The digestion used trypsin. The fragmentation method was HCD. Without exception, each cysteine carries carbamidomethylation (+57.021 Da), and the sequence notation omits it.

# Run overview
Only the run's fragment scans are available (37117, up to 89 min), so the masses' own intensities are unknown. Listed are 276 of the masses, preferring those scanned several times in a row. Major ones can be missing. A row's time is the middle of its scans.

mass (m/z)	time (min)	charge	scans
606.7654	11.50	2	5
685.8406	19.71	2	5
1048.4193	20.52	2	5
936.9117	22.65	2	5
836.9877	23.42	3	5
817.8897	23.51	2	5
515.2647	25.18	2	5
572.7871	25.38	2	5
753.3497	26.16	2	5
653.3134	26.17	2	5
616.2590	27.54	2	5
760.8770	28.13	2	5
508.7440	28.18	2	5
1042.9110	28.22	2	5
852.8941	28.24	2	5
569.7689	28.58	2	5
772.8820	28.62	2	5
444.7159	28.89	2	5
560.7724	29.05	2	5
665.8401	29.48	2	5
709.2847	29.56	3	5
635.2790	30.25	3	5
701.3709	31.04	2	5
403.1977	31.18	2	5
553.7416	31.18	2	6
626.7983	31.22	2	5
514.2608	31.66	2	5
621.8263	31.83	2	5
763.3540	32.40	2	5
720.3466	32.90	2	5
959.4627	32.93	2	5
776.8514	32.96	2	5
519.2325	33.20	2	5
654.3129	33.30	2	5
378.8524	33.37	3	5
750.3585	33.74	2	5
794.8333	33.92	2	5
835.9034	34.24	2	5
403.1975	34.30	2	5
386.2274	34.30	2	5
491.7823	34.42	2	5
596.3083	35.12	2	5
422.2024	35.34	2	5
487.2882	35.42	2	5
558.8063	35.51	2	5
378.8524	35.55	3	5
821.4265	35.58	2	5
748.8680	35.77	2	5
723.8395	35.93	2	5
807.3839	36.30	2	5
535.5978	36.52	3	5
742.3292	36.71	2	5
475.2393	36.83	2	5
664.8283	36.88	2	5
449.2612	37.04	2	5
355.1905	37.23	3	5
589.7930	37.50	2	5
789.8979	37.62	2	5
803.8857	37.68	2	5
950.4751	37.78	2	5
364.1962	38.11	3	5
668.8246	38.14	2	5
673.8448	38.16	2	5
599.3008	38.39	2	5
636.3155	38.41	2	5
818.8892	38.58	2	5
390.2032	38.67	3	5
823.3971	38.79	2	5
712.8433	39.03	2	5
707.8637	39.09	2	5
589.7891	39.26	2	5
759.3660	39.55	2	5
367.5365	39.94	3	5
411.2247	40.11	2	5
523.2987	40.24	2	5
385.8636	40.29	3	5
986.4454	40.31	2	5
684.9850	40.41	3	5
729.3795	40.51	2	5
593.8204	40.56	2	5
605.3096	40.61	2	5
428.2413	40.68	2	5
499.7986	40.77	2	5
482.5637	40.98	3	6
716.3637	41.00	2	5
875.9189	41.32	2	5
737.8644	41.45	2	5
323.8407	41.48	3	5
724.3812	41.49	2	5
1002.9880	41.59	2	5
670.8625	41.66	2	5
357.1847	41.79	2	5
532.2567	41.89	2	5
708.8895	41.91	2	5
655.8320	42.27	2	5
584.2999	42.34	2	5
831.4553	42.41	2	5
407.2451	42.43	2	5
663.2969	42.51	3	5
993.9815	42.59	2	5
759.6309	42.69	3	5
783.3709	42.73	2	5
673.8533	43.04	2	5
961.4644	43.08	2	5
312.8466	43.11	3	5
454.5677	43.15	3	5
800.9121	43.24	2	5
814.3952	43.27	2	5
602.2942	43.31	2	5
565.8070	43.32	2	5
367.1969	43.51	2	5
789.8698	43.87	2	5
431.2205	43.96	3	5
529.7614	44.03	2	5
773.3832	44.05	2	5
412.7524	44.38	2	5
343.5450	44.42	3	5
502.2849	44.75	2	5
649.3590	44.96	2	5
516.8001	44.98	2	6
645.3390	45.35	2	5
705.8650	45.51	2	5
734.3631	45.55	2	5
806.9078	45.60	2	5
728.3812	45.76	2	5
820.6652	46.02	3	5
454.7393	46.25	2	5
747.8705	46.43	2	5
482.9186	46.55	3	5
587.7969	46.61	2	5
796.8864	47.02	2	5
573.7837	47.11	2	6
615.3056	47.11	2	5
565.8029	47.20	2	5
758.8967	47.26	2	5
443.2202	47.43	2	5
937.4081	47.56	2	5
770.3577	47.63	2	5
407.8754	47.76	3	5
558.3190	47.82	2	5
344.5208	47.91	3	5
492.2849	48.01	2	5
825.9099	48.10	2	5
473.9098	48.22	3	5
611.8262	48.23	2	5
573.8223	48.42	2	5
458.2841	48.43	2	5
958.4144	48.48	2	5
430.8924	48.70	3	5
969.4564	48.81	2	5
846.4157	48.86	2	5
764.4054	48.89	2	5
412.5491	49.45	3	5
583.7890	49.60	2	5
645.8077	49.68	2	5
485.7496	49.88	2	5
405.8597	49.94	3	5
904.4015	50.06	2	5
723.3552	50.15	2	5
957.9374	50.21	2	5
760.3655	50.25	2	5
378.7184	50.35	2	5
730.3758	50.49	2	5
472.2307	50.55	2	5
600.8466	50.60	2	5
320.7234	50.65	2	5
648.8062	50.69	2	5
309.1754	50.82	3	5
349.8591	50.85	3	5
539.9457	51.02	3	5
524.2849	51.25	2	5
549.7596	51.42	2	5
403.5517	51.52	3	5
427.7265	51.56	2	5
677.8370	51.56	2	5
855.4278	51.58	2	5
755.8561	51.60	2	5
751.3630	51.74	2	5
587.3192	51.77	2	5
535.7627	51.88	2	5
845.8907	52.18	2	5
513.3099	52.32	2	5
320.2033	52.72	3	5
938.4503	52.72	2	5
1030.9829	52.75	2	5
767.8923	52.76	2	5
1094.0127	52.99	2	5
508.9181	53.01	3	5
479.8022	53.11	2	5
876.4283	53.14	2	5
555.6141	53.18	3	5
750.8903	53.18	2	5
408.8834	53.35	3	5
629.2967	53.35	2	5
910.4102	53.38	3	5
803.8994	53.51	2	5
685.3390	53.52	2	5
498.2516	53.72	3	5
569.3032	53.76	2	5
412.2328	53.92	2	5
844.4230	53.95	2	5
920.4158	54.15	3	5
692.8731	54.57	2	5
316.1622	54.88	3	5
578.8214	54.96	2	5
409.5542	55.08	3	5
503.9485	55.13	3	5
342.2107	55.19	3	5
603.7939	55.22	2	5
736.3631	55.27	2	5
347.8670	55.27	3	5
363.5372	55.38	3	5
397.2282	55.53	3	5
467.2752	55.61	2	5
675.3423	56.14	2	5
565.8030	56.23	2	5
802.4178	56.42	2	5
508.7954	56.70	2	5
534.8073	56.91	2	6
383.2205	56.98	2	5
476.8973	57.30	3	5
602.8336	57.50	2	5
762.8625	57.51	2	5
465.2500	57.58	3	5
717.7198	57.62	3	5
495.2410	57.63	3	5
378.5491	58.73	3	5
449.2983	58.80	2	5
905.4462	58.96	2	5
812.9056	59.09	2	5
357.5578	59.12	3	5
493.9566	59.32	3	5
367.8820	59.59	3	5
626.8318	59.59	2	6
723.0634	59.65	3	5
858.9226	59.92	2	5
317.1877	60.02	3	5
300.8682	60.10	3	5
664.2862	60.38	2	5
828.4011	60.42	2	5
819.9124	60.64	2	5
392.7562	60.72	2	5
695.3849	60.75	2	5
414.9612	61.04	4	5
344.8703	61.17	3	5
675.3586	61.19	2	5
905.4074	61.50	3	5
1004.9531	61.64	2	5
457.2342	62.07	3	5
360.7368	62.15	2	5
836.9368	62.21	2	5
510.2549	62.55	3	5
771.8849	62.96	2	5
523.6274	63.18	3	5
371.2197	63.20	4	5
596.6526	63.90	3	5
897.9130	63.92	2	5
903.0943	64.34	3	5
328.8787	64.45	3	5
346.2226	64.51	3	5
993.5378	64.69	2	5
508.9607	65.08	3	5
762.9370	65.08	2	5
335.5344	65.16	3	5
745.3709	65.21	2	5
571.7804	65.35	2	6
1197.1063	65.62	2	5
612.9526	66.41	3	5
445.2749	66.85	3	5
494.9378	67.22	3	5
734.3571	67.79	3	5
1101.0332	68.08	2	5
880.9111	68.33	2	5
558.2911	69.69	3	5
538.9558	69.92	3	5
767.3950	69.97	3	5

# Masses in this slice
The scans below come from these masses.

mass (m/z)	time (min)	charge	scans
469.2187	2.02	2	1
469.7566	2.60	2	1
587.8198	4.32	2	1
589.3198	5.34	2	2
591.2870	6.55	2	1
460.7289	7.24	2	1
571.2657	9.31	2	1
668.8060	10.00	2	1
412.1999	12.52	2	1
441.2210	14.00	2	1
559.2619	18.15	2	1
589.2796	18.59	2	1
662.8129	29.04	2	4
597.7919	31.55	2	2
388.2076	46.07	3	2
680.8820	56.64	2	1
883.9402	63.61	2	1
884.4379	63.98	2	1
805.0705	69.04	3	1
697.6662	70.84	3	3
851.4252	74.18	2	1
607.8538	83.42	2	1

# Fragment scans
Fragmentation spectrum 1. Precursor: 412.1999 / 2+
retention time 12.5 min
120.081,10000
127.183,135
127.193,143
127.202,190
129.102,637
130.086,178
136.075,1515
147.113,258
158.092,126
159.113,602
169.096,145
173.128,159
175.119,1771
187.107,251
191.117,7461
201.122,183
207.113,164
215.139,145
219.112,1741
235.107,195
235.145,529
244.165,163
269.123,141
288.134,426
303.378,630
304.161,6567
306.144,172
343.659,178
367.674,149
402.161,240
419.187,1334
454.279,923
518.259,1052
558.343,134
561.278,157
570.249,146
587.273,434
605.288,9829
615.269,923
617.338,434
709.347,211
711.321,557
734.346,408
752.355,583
Candidate sequences:
1. AFSVDER, near certain
Marked peaks: 120.08 [immonium F] | 158.09 [y1-NH3] | 159.11 [int SV-CO] | 169.10 [int SV-H2O] | 175.12 [y1] | 187.11 [int SV] | 191.12 [a2] | 207.11 [int FS-CO] | 219.11 [b2] | 235.11 [int FS] | 288.13 [b3-H2O] | 304.16 [y2] | 306.14 [b3] | 367.67 [y6-H2O(2+)] | 402.16 [y3-NH3] | 419.19 [y3] | 518.26 [y4] | 587.27 [y5-H2O] | 605.29 [y5] | 734.35 [y6-H2O] | 752.36 [y6]

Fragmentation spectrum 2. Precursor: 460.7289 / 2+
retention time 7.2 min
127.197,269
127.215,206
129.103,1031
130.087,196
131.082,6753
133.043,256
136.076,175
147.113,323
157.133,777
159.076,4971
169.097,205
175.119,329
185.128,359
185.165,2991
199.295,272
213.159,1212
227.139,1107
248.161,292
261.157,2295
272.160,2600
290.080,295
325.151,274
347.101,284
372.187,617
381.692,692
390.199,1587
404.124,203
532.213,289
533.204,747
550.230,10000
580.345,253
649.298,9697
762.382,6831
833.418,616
Candidate sequences:
1. SALVCEGGK, near certain
Marked peaks: 129.10 [y1-H2O] | 130.09 [y1-NH3] | 131.08 [a2] | 133.04 [immonium C(cam)] | 147.11 [y1] | 157.13 [int AL-CO] | 159.08 [b2] | 185.13 [int AL] | 185.17 [int LV-CO] | 213.16 [int LV] | 261.16 [y3] | 272.16 [b3] | 290.08 [int CE] | 325.15 [y6(2+)] | 347.10 [int CEG] | 372.19 [y4-H2O] | 381.69 [y7(2+)] | 390.20 [y4] | 404.12 [int CEGG] | 532.21 [y5-H2O] | 533.20 [y5-NH3] | 550.23 [y5] | 649.30 [y6] | 762.38 [y7] | 833.42 [y8]

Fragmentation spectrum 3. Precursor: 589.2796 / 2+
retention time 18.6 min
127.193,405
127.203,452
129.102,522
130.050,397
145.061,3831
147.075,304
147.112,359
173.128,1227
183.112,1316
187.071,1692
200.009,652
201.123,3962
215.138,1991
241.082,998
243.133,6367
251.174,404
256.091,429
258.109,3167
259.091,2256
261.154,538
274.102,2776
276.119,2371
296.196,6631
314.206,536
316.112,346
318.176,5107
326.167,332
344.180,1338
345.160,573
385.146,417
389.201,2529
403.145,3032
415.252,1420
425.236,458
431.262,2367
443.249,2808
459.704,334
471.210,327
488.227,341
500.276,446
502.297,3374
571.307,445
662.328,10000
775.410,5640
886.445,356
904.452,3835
Candidate sequences:
1. SGEEICALGGGK, near certain
Marked peaks: 129.10 [y1-H2O] | 145.06 [b2] | 147.11 [y1] | 187.07 [int GE] | 215.14 [int EI-CO] | 241.08 [int EE-H2O] | 243.13 [int EI] | 256.09 [b3-H2O] | 259.09 [int EE] | 261.15 [y3] | 274.10 [b3] | 316.11 [int GEE] | 318.18 [y4] | 345.16 [int ICA] | 403.15 [b4] | 431.26 [y5] | 502.30 [y6] | 662.33 [y7] | 775.41 [y8] | 886.45 [y9-H2O] | 904.45 [y9]

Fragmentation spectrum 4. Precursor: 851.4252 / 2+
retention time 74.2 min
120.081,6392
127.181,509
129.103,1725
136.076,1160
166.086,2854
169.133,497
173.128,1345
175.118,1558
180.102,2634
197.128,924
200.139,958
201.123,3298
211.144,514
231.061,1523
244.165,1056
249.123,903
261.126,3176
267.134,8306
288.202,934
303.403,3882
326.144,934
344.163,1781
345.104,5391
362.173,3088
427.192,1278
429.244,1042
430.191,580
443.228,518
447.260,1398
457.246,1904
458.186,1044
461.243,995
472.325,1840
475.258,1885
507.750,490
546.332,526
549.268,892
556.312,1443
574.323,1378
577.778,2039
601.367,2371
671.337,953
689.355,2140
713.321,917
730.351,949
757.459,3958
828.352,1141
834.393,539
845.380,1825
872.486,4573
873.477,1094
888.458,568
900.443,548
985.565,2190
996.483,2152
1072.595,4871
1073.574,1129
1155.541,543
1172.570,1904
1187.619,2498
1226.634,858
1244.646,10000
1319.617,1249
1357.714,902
Candidate sequences:
1. DDNLGDSLDGVEALIR, near certain
Marked peaks: 175.12 [y1] | 231.06 [b2] | 288.20 [y2] | 345.10 [b3] | 430.19 [a4] | 458.19 [b4] | 472.33 [y4] | 601.37 [y5] | 757.46 [y7] | 872.49 [y8] | 985.57 [y9] | 1072.60 [y10] | 1187.62 [y11] | 1226.63 [y12-H2O] | 1244.65 [y12] | 1357.71 [y13]

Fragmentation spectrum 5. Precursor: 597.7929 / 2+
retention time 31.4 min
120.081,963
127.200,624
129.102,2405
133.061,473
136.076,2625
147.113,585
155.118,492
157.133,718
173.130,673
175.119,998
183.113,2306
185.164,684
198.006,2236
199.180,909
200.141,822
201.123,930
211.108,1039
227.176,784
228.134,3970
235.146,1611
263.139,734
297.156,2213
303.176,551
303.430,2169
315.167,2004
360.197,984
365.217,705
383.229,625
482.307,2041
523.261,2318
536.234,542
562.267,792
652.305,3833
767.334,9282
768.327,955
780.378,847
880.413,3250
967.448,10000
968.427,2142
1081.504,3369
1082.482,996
Candidate sequences:
1. INSIDEYANR, near certain
Marked peaks: 136.08 [immonium Y] | 173.13 [int SI-CO] | 175.12 [y1] | 183.11 [int SI-H2O] | 200.14 [a2] | 201.12 [int SI] | 211.11 [b2-NH3] | 228.13 [b2] | 297.16 [b3-H2O] | 315.17 [b3] | 360.20 [y3] | 523.26 [y4] | 652.31 [y5] | 767.33 [y6] | 880.41 [y7] | 967.45 [y8] | 1081.50 [y9]

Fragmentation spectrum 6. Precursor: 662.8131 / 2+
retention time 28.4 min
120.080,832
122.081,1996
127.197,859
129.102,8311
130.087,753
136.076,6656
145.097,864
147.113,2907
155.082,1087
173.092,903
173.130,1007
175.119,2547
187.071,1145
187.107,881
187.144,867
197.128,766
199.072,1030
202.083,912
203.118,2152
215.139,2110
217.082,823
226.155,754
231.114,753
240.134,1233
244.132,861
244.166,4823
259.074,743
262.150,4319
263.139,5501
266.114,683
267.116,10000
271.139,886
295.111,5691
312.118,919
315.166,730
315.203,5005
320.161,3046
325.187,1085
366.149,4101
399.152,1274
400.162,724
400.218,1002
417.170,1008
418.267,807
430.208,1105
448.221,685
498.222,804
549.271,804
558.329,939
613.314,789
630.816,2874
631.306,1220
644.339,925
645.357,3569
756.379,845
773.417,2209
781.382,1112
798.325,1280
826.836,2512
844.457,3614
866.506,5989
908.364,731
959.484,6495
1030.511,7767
Candidate sequences:
1. M[+15.9949]FADAQSSGVAPK, near certain
Marked peaks: 120.08 [immonium F] | 129.10 [y1-H2O] | 130.09 [y1-NH3] | 147.11 [y1] | 187.07 [int AD] | 226.16 [y2-H2O] | 231.11 [b2-CH4SO] | 244.17 [y2] | 267.12 [a2] | 295.11 [b2] | 315.17 [int SGVA] | 315.20 [y3] | 325.19 [int GVAP] | 366.15 [b3] | 558.33 [y6] | 630.82 [p-CH4SO(2+)] | 645.36 [y7] | 773.42 [y8] | 844.46 [y9] | 959.48 [y10] | 1030.51 [y11]

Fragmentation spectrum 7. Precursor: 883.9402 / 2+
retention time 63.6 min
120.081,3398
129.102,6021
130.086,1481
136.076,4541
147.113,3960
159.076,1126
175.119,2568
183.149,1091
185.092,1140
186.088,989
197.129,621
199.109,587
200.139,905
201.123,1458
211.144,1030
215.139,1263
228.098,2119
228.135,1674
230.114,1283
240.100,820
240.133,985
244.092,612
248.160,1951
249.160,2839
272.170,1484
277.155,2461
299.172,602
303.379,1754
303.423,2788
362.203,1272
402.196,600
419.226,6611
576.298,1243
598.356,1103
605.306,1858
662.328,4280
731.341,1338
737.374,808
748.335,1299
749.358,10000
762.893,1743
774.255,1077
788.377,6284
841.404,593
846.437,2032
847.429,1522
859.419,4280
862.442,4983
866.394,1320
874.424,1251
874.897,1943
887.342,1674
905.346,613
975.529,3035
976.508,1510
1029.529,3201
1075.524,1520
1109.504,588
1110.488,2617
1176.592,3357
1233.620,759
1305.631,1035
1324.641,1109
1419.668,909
Candidate sequences:
1. YLANEFGLAPDSNLDK, very likely
Marked peaks: 120.08 [immonium F] | 129.10 [y1-H2O] | 130.09 [y1-NH3] | 136.08 [immonium Y] | 147.11 [y1] | 249.16 [a2] | 277.16 [b2] | 299.17 [int LAN] | 576.30 [y5] | 788.38 [y7] | 841.40 [y8-H2O] | 859.42 [y8] | 1029.53 [y10] | 1176.59 [y11] | 1305.63 [y12] | 1419.67 [y13]

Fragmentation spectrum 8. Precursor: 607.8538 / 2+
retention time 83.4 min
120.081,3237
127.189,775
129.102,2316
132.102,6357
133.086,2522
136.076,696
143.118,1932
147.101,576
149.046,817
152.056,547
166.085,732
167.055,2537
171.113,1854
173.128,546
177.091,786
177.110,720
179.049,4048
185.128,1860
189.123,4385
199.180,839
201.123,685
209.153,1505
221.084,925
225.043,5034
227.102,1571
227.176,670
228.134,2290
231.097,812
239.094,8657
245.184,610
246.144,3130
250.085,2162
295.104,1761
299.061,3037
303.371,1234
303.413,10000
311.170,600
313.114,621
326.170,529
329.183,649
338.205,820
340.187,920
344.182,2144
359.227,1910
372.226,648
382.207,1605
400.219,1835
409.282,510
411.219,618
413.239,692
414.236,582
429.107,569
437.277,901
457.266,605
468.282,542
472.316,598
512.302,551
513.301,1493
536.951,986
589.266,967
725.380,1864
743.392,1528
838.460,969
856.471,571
Candidate sequences:
1. AGVTAITEILGGL, near certain
Marked peaks: 132.10 [y1] | 171.11 [y2-H2O] | 189.12 [y2] | 228.13 [b3] | 246.14 [y3] | 311.17 [b4-H2O] | 326.17 [int ITE-H2O] | 329.18 [b4] | 344.18 [int ITE] | 359.23 [y4] | 372.23 [a5] | 382.21 [b5-H2O] | 400.22 [b5] | 413.24 [int EILG] | 457.27 [int ITEI] | 472.32 [y5] | 513.30 [b6] | 725.38 [b8-H2O] | 743.39 [b8] | 838.46 [b9-H2O] | 856.47 [b9]

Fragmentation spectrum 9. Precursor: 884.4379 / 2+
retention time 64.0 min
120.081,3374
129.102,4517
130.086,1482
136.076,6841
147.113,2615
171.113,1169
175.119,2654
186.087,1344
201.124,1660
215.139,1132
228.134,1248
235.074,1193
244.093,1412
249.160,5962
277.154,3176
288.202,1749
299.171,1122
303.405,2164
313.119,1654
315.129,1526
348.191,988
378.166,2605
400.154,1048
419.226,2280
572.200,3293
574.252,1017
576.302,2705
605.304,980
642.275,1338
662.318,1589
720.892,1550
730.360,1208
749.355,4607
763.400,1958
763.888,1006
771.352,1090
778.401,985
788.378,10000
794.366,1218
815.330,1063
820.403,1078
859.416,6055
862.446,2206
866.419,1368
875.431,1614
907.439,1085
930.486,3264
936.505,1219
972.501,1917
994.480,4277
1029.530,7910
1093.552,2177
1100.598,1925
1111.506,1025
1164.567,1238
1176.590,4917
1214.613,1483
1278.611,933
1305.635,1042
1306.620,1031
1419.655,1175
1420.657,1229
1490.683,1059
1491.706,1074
Candidate sequences:
1. YLANEFGLAPDSNLDK via the M+1 peak, very likely
2. YLAN[+0.9840]EFGLAPDSNLDK, long shot
A deamidated peptide is hard to tell from a heavier isotope of the unmodified one.
Marked peaks for the first candidate: 120.08 [immonium F] | 129.10 [y1-H2O] | 130.09 [y1-NH3] | 136.08 [immonium Y] | 147.11 [y1] | 171.11 [int GL] | 186.09 [int AN] | 228.13 [int NL] | 244.09 [int NE] | 249.16 [a2] | 277.15 [b2] | 299.17 [int LAN] | 315.13 [int ANE] | 348.19 [b3] | 574.25 [b5-NH3] | 576.30 [y5] | 642.28 [int PDSNLD] | 771.35 [y7-NH3] | 788.38 [y7] | 859.42 [y8] | 875.43 [p-NH3(2+)] | 972.50 [y9] | 1029.53 [y10] | 1176.59 [y11] | 1278.61 [b12] | 1305.64 [y12]

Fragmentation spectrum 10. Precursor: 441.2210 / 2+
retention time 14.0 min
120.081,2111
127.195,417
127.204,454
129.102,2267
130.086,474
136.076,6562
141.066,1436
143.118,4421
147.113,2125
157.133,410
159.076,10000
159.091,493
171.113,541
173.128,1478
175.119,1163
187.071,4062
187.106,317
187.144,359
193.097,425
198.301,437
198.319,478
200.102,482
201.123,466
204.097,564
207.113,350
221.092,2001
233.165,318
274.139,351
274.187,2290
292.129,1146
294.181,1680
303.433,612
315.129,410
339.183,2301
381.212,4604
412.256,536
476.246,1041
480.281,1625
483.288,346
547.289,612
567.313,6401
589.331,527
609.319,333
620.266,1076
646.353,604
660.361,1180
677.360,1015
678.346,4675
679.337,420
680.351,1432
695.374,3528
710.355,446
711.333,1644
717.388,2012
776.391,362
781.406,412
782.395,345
Candidate sequences:
1. DAQSVSFK, near certain
Marked peaks: 120.08 [immonium F] | 129.10 [y1-H2O] | 130.09 [y1-NH3] | 147.11 [y1] | 159.08 [a2] | 187.07 [b2] | 187.11 [int SV] | 200.10 [int AQ] | 274.14 [int SVS] | 294.18 [y2] | 315.13 [b3] | 339.18 [y6-H2O(2+)] | 381.21 [y3] | 480.28 [y4] | 567.31 [y5] | 677.36 [y6-H2O] | 678.35 [y6-NH3] | 695.37 [y6]

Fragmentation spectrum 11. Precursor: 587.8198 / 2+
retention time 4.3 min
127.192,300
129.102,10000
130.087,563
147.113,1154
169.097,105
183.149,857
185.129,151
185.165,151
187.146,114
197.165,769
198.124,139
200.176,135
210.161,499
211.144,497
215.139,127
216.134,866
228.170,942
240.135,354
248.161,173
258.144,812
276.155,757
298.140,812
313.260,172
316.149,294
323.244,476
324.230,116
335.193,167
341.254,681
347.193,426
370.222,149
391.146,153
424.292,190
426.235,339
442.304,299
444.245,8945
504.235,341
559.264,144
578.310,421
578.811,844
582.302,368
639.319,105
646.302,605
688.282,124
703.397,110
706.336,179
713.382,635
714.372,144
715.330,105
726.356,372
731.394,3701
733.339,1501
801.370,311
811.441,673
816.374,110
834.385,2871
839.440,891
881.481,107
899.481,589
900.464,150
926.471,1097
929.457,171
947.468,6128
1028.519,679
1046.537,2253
Candidate sequences:
1. KVLTSSDPAEK, near certain
Marked peaks: 129.10 [y1-H2O] | 130.09 [y1-NH3] | 147.11 [y1] | 169.10 [int PA] | 187.15 [int LT-CO] | 200.18 [a2] | 210.16 [b2-H2O] | 211.14 [b2-NH3] | 215.14 [int LT] | 228.17 [b2] | 258.14 [y2-H2O] | 276.16 [y2] | 298.14 [int PAE] | 313.26 [a3] | 323.24 [b3-H2O] | 324.23 [b3-NH3] | 341.25 [b3] | 347.19 [y3] | 391.15 [int TSSD] | 424.29 [b4-H2O] | 426.24 [y4-H2O] | 442.30 [b4] | 444.25 [y4] | 578.81 [p-H2O(2+)] | 646.30 [y6] | 703.40 [a7] | 713.38 [b7-H2O] | 714.37 [b7-NH3] | 715.33 [y7-H2O] | 731.39 [b7] | 733.34 [y7] | 816.37 [y8-H2O] | 834.39 [y8] | 881.48 [b9-H2O] | 899.48 [b9] | 929.46 [y9-H2O] | 947.47 [y9] | 1028.52 [b10] | 1046.54 [y10]

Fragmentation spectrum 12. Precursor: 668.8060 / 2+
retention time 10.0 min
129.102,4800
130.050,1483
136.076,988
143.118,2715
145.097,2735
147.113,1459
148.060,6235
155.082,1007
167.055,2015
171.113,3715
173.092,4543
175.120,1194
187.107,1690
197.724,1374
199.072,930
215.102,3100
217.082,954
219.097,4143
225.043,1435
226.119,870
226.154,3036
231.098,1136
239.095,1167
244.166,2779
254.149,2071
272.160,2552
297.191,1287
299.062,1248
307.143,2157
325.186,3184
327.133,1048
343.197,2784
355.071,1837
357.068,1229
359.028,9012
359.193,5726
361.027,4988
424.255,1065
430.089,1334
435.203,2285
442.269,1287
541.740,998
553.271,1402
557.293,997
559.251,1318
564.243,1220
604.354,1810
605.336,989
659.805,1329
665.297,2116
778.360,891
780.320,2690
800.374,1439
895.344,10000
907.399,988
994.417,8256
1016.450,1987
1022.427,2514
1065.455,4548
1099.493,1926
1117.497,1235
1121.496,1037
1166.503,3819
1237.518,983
Candidate sequences:
1. VATAVDDTEGACK, near certain
Marked peaks: 129.10 [y1-H2O] | 143.12 [a2] | 145.10 [int AT-CO] | 147.11 [y1] | 155.08 [int AT-H2O] | 171.11 [b2] | 173.09 [int AT] | 187.11 [int VD-CO] | 199.07 [int DT-H2O] | 215.10 [int VD] | 217.08 [int DT] | 231.10 [int TE] | 244.17 [a3] | 254.15 [b3-H2O] | 272.16 [b3] | 307.14 [y2] | 325.19 [b4-H2O] | 343.20 [b4] | 424.26 [b5-H2O] | 435.20 [y4] | 442.27 [b5] | 557.29 [b6] | 564.24 [y5] | 659.81 [p-H2O(2+)] | 665.30 [y6] | 780.32 [y7] | 895.34 [y8] | 994.42 [y9] | 1065.46 [y10] | 1166.50 [y11]

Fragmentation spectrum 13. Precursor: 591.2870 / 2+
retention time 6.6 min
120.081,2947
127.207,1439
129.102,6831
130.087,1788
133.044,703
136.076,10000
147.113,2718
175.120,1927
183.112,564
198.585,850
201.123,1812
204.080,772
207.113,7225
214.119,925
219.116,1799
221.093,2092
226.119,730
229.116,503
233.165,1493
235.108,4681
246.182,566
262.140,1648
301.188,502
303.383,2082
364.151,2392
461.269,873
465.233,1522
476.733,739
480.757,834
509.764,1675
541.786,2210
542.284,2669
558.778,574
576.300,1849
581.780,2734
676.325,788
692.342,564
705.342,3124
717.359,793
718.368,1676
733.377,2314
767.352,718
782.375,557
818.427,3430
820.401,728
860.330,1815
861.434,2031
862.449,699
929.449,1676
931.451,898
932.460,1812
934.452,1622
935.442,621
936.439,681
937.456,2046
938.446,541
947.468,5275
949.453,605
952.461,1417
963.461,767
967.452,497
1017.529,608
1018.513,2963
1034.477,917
Candidate sequences:
1. YAELEDAKDK, near certain
Marked peaks: 129.10 [y1-H2O] | 130.09 [y1-NH3] | 136.08 [immonium Y] | 147.11 [y1] | 207.11 [a2] | 235.11 [b2] | 262.14 [y2] | 364.15 [b3] | 461.27 [y4] | 465.23 [y8-H2O(2+)] | 576.30 [y5] | 705.34 [y6] | 818.43 [y7] | 947.47 [y8] | 1018.51 [y9]

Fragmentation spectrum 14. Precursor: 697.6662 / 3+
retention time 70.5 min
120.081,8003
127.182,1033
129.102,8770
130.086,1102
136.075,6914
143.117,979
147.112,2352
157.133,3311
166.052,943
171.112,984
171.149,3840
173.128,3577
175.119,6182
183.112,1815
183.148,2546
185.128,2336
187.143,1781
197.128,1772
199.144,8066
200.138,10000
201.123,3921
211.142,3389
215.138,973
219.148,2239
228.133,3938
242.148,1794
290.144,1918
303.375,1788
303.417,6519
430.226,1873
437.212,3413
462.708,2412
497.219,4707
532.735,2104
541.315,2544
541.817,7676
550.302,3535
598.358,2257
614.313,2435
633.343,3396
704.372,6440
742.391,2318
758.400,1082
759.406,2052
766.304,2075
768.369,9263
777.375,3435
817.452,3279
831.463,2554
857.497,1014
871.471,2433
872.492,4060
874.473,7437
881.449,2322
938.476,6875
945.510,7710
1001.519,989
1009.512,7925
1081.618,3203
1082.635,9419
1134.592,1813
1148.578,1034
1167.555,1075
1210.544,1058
Candidate sequences:
1. NIKEEYM[+15.9949]SAAGLSMLFDR, near certain
Marked peaks: 120.08 [immonium F] | 136.08 [immonium Y] | 175.12 [y1] | 200.14 [a2] | 228.13 [b2] | 242.15 [int AGL] | 290.14 [y2] | 437.21 [y3] | 462.71 [b7(2+)] | 497.22 [b8-H2O(2+)] | 532.74 [b9-H2O(2+)] | 550.30 [y4] | 614.31 [b5] | 768.37 [y6] | 777.38 [b6] | 881.45 [y7] | 938.48 [y8] | 1009.51 [y9] | 1210.54 [b11]

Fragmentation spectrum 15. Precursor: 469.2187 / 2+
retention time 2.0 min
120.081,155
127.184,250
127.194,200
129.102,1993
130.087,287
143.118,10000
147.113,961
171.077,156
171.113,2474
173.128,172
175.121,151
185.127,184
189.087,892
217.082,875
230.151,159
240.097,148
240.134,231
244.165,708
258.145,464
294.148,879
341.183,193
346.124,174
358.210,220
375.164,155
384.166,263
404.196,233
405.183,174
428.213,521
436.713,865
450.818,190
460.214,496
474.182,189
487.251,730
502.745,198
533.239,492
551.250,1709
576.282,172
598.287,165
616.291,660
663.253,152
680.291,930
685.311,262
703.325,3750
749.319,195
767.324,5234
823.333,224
Candidate sequences:
1. GLSEEQM[+15.9949]K, near certain
Marked peaks: 129.10 [y1-H2O] | 130.09 [y1-NH3] | 143.12 [a2] | 147.11 [y1] | 171.11 [b2] | 189.09 [int SE-CO] | 217.08 [int SE] | 230.15 [a3] | 240.13 [b3-H2O] | 258.15 [b3] | 294.15 [y2] | 346.12 [int SEE] | 358.21 [y3-CH4SO] | 375.16 [y6-H2O(2+)] | 384.17 [y6(2+)] | 404.20 [y3-H2O] | 405.18 [y3-NH3] | 460.21 [p-H2O(2+)] | 474.18 [int SEEQ] | 487.25 [y4-CH4SO] | 533.24 [y4-H2O] | 551.25 [y4] | 616.29 [y5-CH4SO] | 680.29 [y5] | 703.33 [y6-CH4SO] | 749.32 [y6-H2O] | 767.32 [y6]

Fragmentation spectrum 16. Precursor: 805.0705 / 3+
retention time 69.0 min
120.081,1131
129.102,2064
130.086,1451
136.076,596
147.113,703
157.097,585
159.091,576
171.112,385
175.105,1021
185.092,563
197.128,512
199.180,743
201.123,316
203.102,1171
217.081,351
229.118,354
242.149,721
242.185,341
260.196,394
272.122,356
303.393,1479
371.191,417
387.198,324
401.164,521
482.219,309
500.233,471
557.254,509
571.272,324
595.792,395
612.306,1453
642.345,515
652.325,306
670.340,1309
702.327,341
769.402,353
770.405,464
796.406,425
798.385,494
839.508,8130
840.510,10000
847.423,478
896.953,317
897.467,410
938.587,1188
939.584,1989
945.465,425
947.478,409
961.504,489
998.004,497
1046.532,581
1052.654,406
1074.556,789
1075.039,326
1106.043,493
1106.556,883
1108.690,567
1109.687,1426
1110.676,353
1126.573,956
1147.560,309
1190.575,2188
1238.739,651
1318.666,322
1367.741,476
Candidate sequences:
1. TTSETTVFDLKPYTSYTM[+15.9949]AIK, very likely
Marked peaks: 120.08 [immonium F] | 129.10 [y1-H2O] | 130.09 [y1-NH3] | 136.08 [immonium Y] | 147.11 [y1] | 175.11 [a2] | 185.09 [b2-H2O] | 203.10 [b2] | 242.19 [y2-H2O] | 260.20 [y2] | 272.12 [b3-H2O] | 401.16 [b4-H2O] | 595.79 [y10(2+)] | 612.31 [b11(2+)] | 652.33 [b12-NH3(2+)] | 702.33 [b7-H2O] | 847.42 [y14(2+)] | 896.95 [y15(2+)] | 947.48 [y16(2+)] | 998.00 [y17(2+)] | 1106.04 [y19(2+)] | 1126.57 [y10-CH4SO] | 1147.56 [y20-H2O(2+)] | 1190.58 [y10] | 1318.67 [y11]

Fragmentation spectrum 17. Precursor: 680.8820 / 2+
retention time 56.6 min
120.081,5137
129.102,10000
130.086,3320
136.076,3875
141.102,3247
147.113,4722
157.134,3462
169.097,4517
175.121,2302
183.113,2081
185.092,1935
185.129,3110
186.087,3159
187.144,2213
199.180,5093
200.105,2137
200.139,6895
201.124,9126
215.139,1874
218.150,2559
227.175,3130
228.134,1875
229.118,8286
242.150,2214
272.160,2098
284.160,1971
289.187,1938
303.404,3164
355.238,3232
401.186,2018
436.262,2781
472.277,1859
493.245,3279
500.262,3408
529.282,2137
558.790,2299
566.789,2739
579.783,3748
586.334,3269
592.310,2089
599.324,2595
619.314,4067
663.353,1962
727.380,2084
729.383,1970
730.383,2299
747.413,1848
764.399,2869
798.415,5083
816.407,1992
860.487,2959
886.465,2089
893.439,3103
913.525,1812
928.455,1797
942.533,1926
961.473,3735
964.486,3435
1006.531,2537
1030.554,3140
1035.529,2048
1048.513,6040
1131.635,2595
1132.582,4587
Candidate sequences:
1. IIQLETAVGAAM[+15.9949]K, near certain
Marked peaks: 129.10 [y1-H2O] | 130.09 [y1-NH3] | 147.11 [y1] | 199.18 [a2] | 227.18 [b2] | 355.24 [b3] | 493.25 [y5] | 558.79 [y11-H2O(2+)] | 592.31 [y6] | 663.35 [y7] | 764.40 [y8] | 893.44 [y9] | 942.53 [y10-CH4SO] | 1006.53 [y10]
Probably mixed in: LAQSYAQYFAAK [z=2] - 185.13 [b2] | 218.15 [y2] | 289.19 [y3] | 599.32 [y5] | 727.38 [y6] | 798.42 [y7] | 1048.51 [y9]

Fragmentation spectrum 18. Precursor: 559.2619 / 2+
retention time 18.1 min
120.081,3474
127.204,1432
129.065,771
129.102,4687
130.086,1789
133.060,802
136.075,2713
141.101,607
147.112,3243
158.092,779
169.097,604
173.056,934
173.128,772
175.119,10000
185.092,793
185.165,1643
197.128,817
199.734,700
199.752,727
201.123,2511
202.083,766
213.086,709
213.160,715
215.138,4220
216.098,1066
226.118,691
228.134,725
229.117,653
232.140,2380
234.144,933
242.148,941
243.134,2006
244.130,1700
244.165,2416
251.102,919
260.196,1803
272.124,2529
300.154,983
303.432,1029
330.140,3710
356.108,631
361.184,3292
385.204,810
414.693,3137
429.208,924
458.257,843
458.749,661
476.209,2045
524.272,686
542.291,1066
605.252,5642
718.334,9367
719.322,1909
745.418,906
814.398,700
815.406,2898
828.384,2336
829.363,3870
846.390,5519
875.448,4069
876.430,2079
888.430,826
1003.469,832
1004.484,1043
Candidate sequences:
1. DGVQLEDEGR, near certain
Marked peaks: 158.09 [y1-NH3] | 173.06 [b2] | 175.12 [y1] | 215.14 [int LE-CO] | 228.13 [int VQ] | 232.14 [y2] | 242.15 [int QL] | 243.13 [int LE] | 244.13 [a3] | 272.12 [b3] | 361.18 [y3] | 414.69 [y7-H2O(2+)] | 476.21 [y4] | 605.25 [y5] | 718.33 [y6] | 828.38 [y7-H2O] | 829.36 [y7-NH3] | 846.39 [y7]

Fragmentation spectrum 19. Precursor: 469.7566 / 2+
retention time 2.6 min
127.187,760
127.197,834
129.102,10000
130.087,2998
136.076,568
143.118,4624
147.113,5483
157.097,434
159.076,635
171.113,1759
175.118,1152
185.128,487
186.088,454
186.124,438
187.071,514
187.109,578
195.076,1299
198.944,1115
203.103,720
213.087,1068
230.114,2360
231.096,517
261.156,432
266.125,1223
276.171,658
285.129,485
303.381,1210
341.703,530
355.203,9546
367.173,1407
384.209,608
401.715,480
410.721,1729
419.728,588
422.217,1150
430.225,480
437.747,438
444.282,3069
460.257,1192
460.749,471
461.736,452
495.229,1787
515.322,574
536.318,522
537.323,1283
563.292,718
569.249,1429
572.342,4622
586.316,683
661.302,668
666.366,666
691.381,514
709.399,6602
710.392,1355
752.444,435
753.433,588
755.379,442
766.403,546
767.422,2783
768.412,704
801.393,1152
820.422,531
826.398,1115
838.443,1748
Candidate sequences:
1. TQHGAPSLK, very likely
Marked peaks: 129.10 [y1-H2O] | 130.09 [y1-NH3] | 147.11 [y1] | 213.09 [b2-NH3] | 230.11 [b2] | 266.13 [int QH] | 355.20 [y7(2+)] | 367.17 [b3] | 410.72 [y8-NH3(2+)] | 444.28 [y4] | 460.75 [p-H2O(2+)] | 495.23 [b5] | 515.32 [y5] | 572.34 [y6] | 661.30 [b7-H2O] | 709.40 [y7]

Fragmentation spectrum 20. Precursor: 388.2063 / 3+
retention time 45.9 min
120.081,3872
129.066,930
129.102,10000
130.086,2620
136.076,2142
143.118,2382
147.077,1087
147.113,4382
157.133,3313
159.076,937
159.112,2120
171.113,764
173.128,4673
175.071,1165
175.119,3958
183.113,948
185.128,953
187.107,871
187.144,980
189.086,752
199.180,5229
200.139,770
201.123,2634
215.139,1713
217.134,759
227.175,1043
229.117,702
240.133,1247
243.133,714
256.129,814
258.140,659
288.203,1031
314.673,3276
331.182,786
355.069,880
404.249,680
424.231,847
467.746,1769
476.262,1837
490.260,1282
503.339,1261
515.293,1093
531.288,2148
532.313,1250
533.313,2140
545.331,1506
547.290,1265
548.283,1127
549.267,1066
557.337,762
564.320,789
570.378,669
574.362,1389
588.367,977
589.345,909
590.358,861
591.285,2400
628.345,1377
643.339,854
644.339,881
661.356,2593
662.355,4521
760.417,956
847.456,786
Candidate sequences: none found
Some peaks fit a peptide that may have been co-isolated: IISSVEQKEK [z=3] - 147.11 [y1] | 227.18 [b2] | 404.25 [y3] | 532.31 [y4] | 661.36 [y5] | 760.42 [y6] | 847.46 [y7]

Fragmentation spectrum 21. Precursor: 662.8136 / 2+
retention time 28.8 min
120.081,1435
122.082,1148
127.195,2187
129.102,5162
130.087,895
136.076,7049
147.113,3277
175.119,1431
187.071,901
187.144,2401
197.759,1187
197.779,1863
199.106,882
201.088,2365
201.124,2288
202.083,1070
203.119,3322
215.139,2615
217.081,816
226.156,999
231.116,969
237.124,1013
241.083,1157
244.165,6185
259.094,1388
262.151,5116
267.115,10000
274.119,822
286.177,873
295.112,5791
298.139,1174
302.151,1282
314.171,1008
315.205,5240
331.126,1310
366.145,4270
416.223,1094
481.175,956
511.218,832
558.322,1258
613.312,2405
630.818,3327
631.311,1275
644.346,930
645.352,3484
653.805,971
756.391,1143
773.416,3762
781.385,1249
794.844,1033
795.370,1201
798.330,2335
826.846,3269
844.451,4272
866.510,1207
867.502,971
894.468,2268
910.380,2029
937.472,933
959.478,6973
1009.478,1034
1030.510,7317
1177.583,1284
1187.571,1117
Same precursor as scan 6 and at about the same time. Recurring here: scan 6's y2, y3, y6, y7, y8, y9, y10 and y11.
Candidate sequences:
1. M[+15.9949]FADAQSSGVAPK, near certain
Marked peaks: 120.08 [immonium F] | 129.10 [y1-H2O] | 130.09 [y1-NH3] | 147.11 [y1] | 187.07 [int AD] | 226.16 [y2-H2O] | 244.17 [y2] | 267.12 [a2] | 295.11 [b2] | 302.15 [b3-CH4SO] | 314.17 [y7-H2O(2+)] | 315.21 [y3] | 366.15 [b3] | 481.18 [b4] | 558.32 [y6] | 630.82 [p-CH4SO(2+)] | 645.35 [y7] | 653.81 [p-H2O(2+)] | 756.39 [y8-NH3] | 773.42 [y8] | 844.45 [y9] | 959.48 [y10] | 1030.51 [y11] | 1177.58 [y12]

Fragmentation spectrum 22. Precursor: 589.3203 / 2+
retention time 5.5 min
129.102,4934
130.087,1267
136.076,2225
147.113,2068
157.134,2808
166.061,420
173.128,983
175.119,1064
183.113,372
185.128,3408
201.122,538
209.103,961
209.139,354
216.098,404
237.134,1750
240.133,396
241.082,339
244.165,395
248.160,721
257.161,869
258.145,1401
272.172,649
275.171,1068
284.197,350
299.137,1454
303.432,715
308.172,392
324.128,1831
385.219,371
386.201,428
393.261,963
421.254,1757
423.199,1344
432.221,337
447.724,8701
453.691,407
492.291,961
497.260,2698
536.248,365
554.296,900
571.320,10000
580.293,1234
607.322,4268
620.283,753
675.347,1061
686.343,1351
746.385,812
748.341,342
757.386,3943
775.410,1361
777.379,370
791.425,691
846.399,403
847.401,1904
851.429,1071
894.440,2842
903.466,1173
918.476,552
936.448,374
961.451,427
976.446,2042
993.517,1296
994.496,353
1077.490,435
Candidate sequences:
1. AIVHADPAQQK, near certain
Marked peaks: 129.10 [y1-H2O] | 130.09 [y1-NH3] | 147.11 [y1] | 157.13 [a2] | 185.13 [b2] | 209.10 [int HA] | 209.14 [int VH-CO] | 237.13 [int VH] | 257.16 [y2-H2O] | 258.15 [y2-NH3] | 275.17 [y2] | 284.20 [b3] | 308.17 [int VHA] | 324.13 [int HAD] | 385.22 [y3-H2O] | 386.20 [y3-NH3] | 393.26 [a4] | 421.25 [b4] | 423.20 [int VHAD] | 447.72 [y8(2+)] | 492.29 [b5] | 497.26 [y9(2+)] | 554.30 [y5-NH3] | 571.32 [y5] | 607.32 [b6] | 686.34 [y6] | 757.39 [y7] | 775.41 [b8] | 894.44 [y8] | 903.47 [b9] | 993.52 [y9]

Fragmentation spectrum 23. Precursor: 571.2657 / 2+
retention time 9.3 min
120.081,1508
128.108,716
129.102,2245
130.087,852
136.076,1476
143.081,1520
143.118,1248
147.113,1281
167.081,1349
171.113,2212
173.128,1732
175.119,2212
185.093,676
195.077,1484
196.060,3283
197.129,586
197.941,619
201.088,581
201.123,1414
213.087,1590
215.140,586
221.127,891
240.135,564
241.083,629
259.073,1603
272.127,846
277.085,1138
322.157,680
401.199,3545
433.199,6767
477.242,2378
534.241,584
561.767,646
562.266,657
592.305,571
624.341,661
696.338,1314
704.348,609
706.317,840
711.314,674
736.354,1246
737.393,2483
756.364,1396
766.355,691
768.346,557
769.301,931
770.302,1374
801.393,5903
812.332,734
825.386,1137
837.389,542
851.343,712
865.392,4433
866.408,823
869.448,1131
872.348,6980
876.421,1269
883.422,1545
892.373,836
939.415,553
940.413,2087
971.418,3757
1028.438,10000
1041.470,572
Candidate sequences: no reliable match

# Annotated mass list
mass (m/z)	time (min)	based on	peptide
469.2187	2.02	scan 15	GLSEEQM[+15.9949]K
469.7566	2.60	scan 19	TQHGAPSLK
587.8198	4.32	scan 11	KVLTSSDPAEK
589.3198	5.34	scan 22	AIVHADPAQQK
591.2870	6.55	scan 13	YAELEDAKDK
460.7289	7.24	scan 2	SALVCEGGK
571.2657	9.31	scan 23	not assigned
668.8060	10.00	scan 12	VATAVDDTEGACK
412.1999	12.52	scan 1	AFSVDER
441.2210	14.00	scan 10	DAQSVSFK
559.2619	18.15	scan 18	DGVQLEDEGR
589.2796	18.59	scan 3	SGEEICALGGGK
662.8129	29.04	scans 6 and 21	M[+15.9949]FADAQSSGVAPK
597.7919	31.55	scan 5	INSIDEYANR
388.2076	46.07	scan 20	not assigned
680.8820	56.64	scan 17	IIQLETAVGAAM[+15.9949]K
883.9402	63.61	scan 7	YLANEFGLAPDSNLDK
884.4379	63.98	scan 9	YLANEFGLAPDSNLDK via the M+1 peak
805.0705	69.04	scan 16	TTSETTVFDLKPYTSYTM[+15.9949]AIK
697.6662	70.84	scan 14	NIKEEYM[+15.9949]SAAGLSMLFDR
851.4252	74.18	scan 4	DDNLGDSLDGVEALIR
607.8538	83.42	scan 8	AGVTAITEILGGL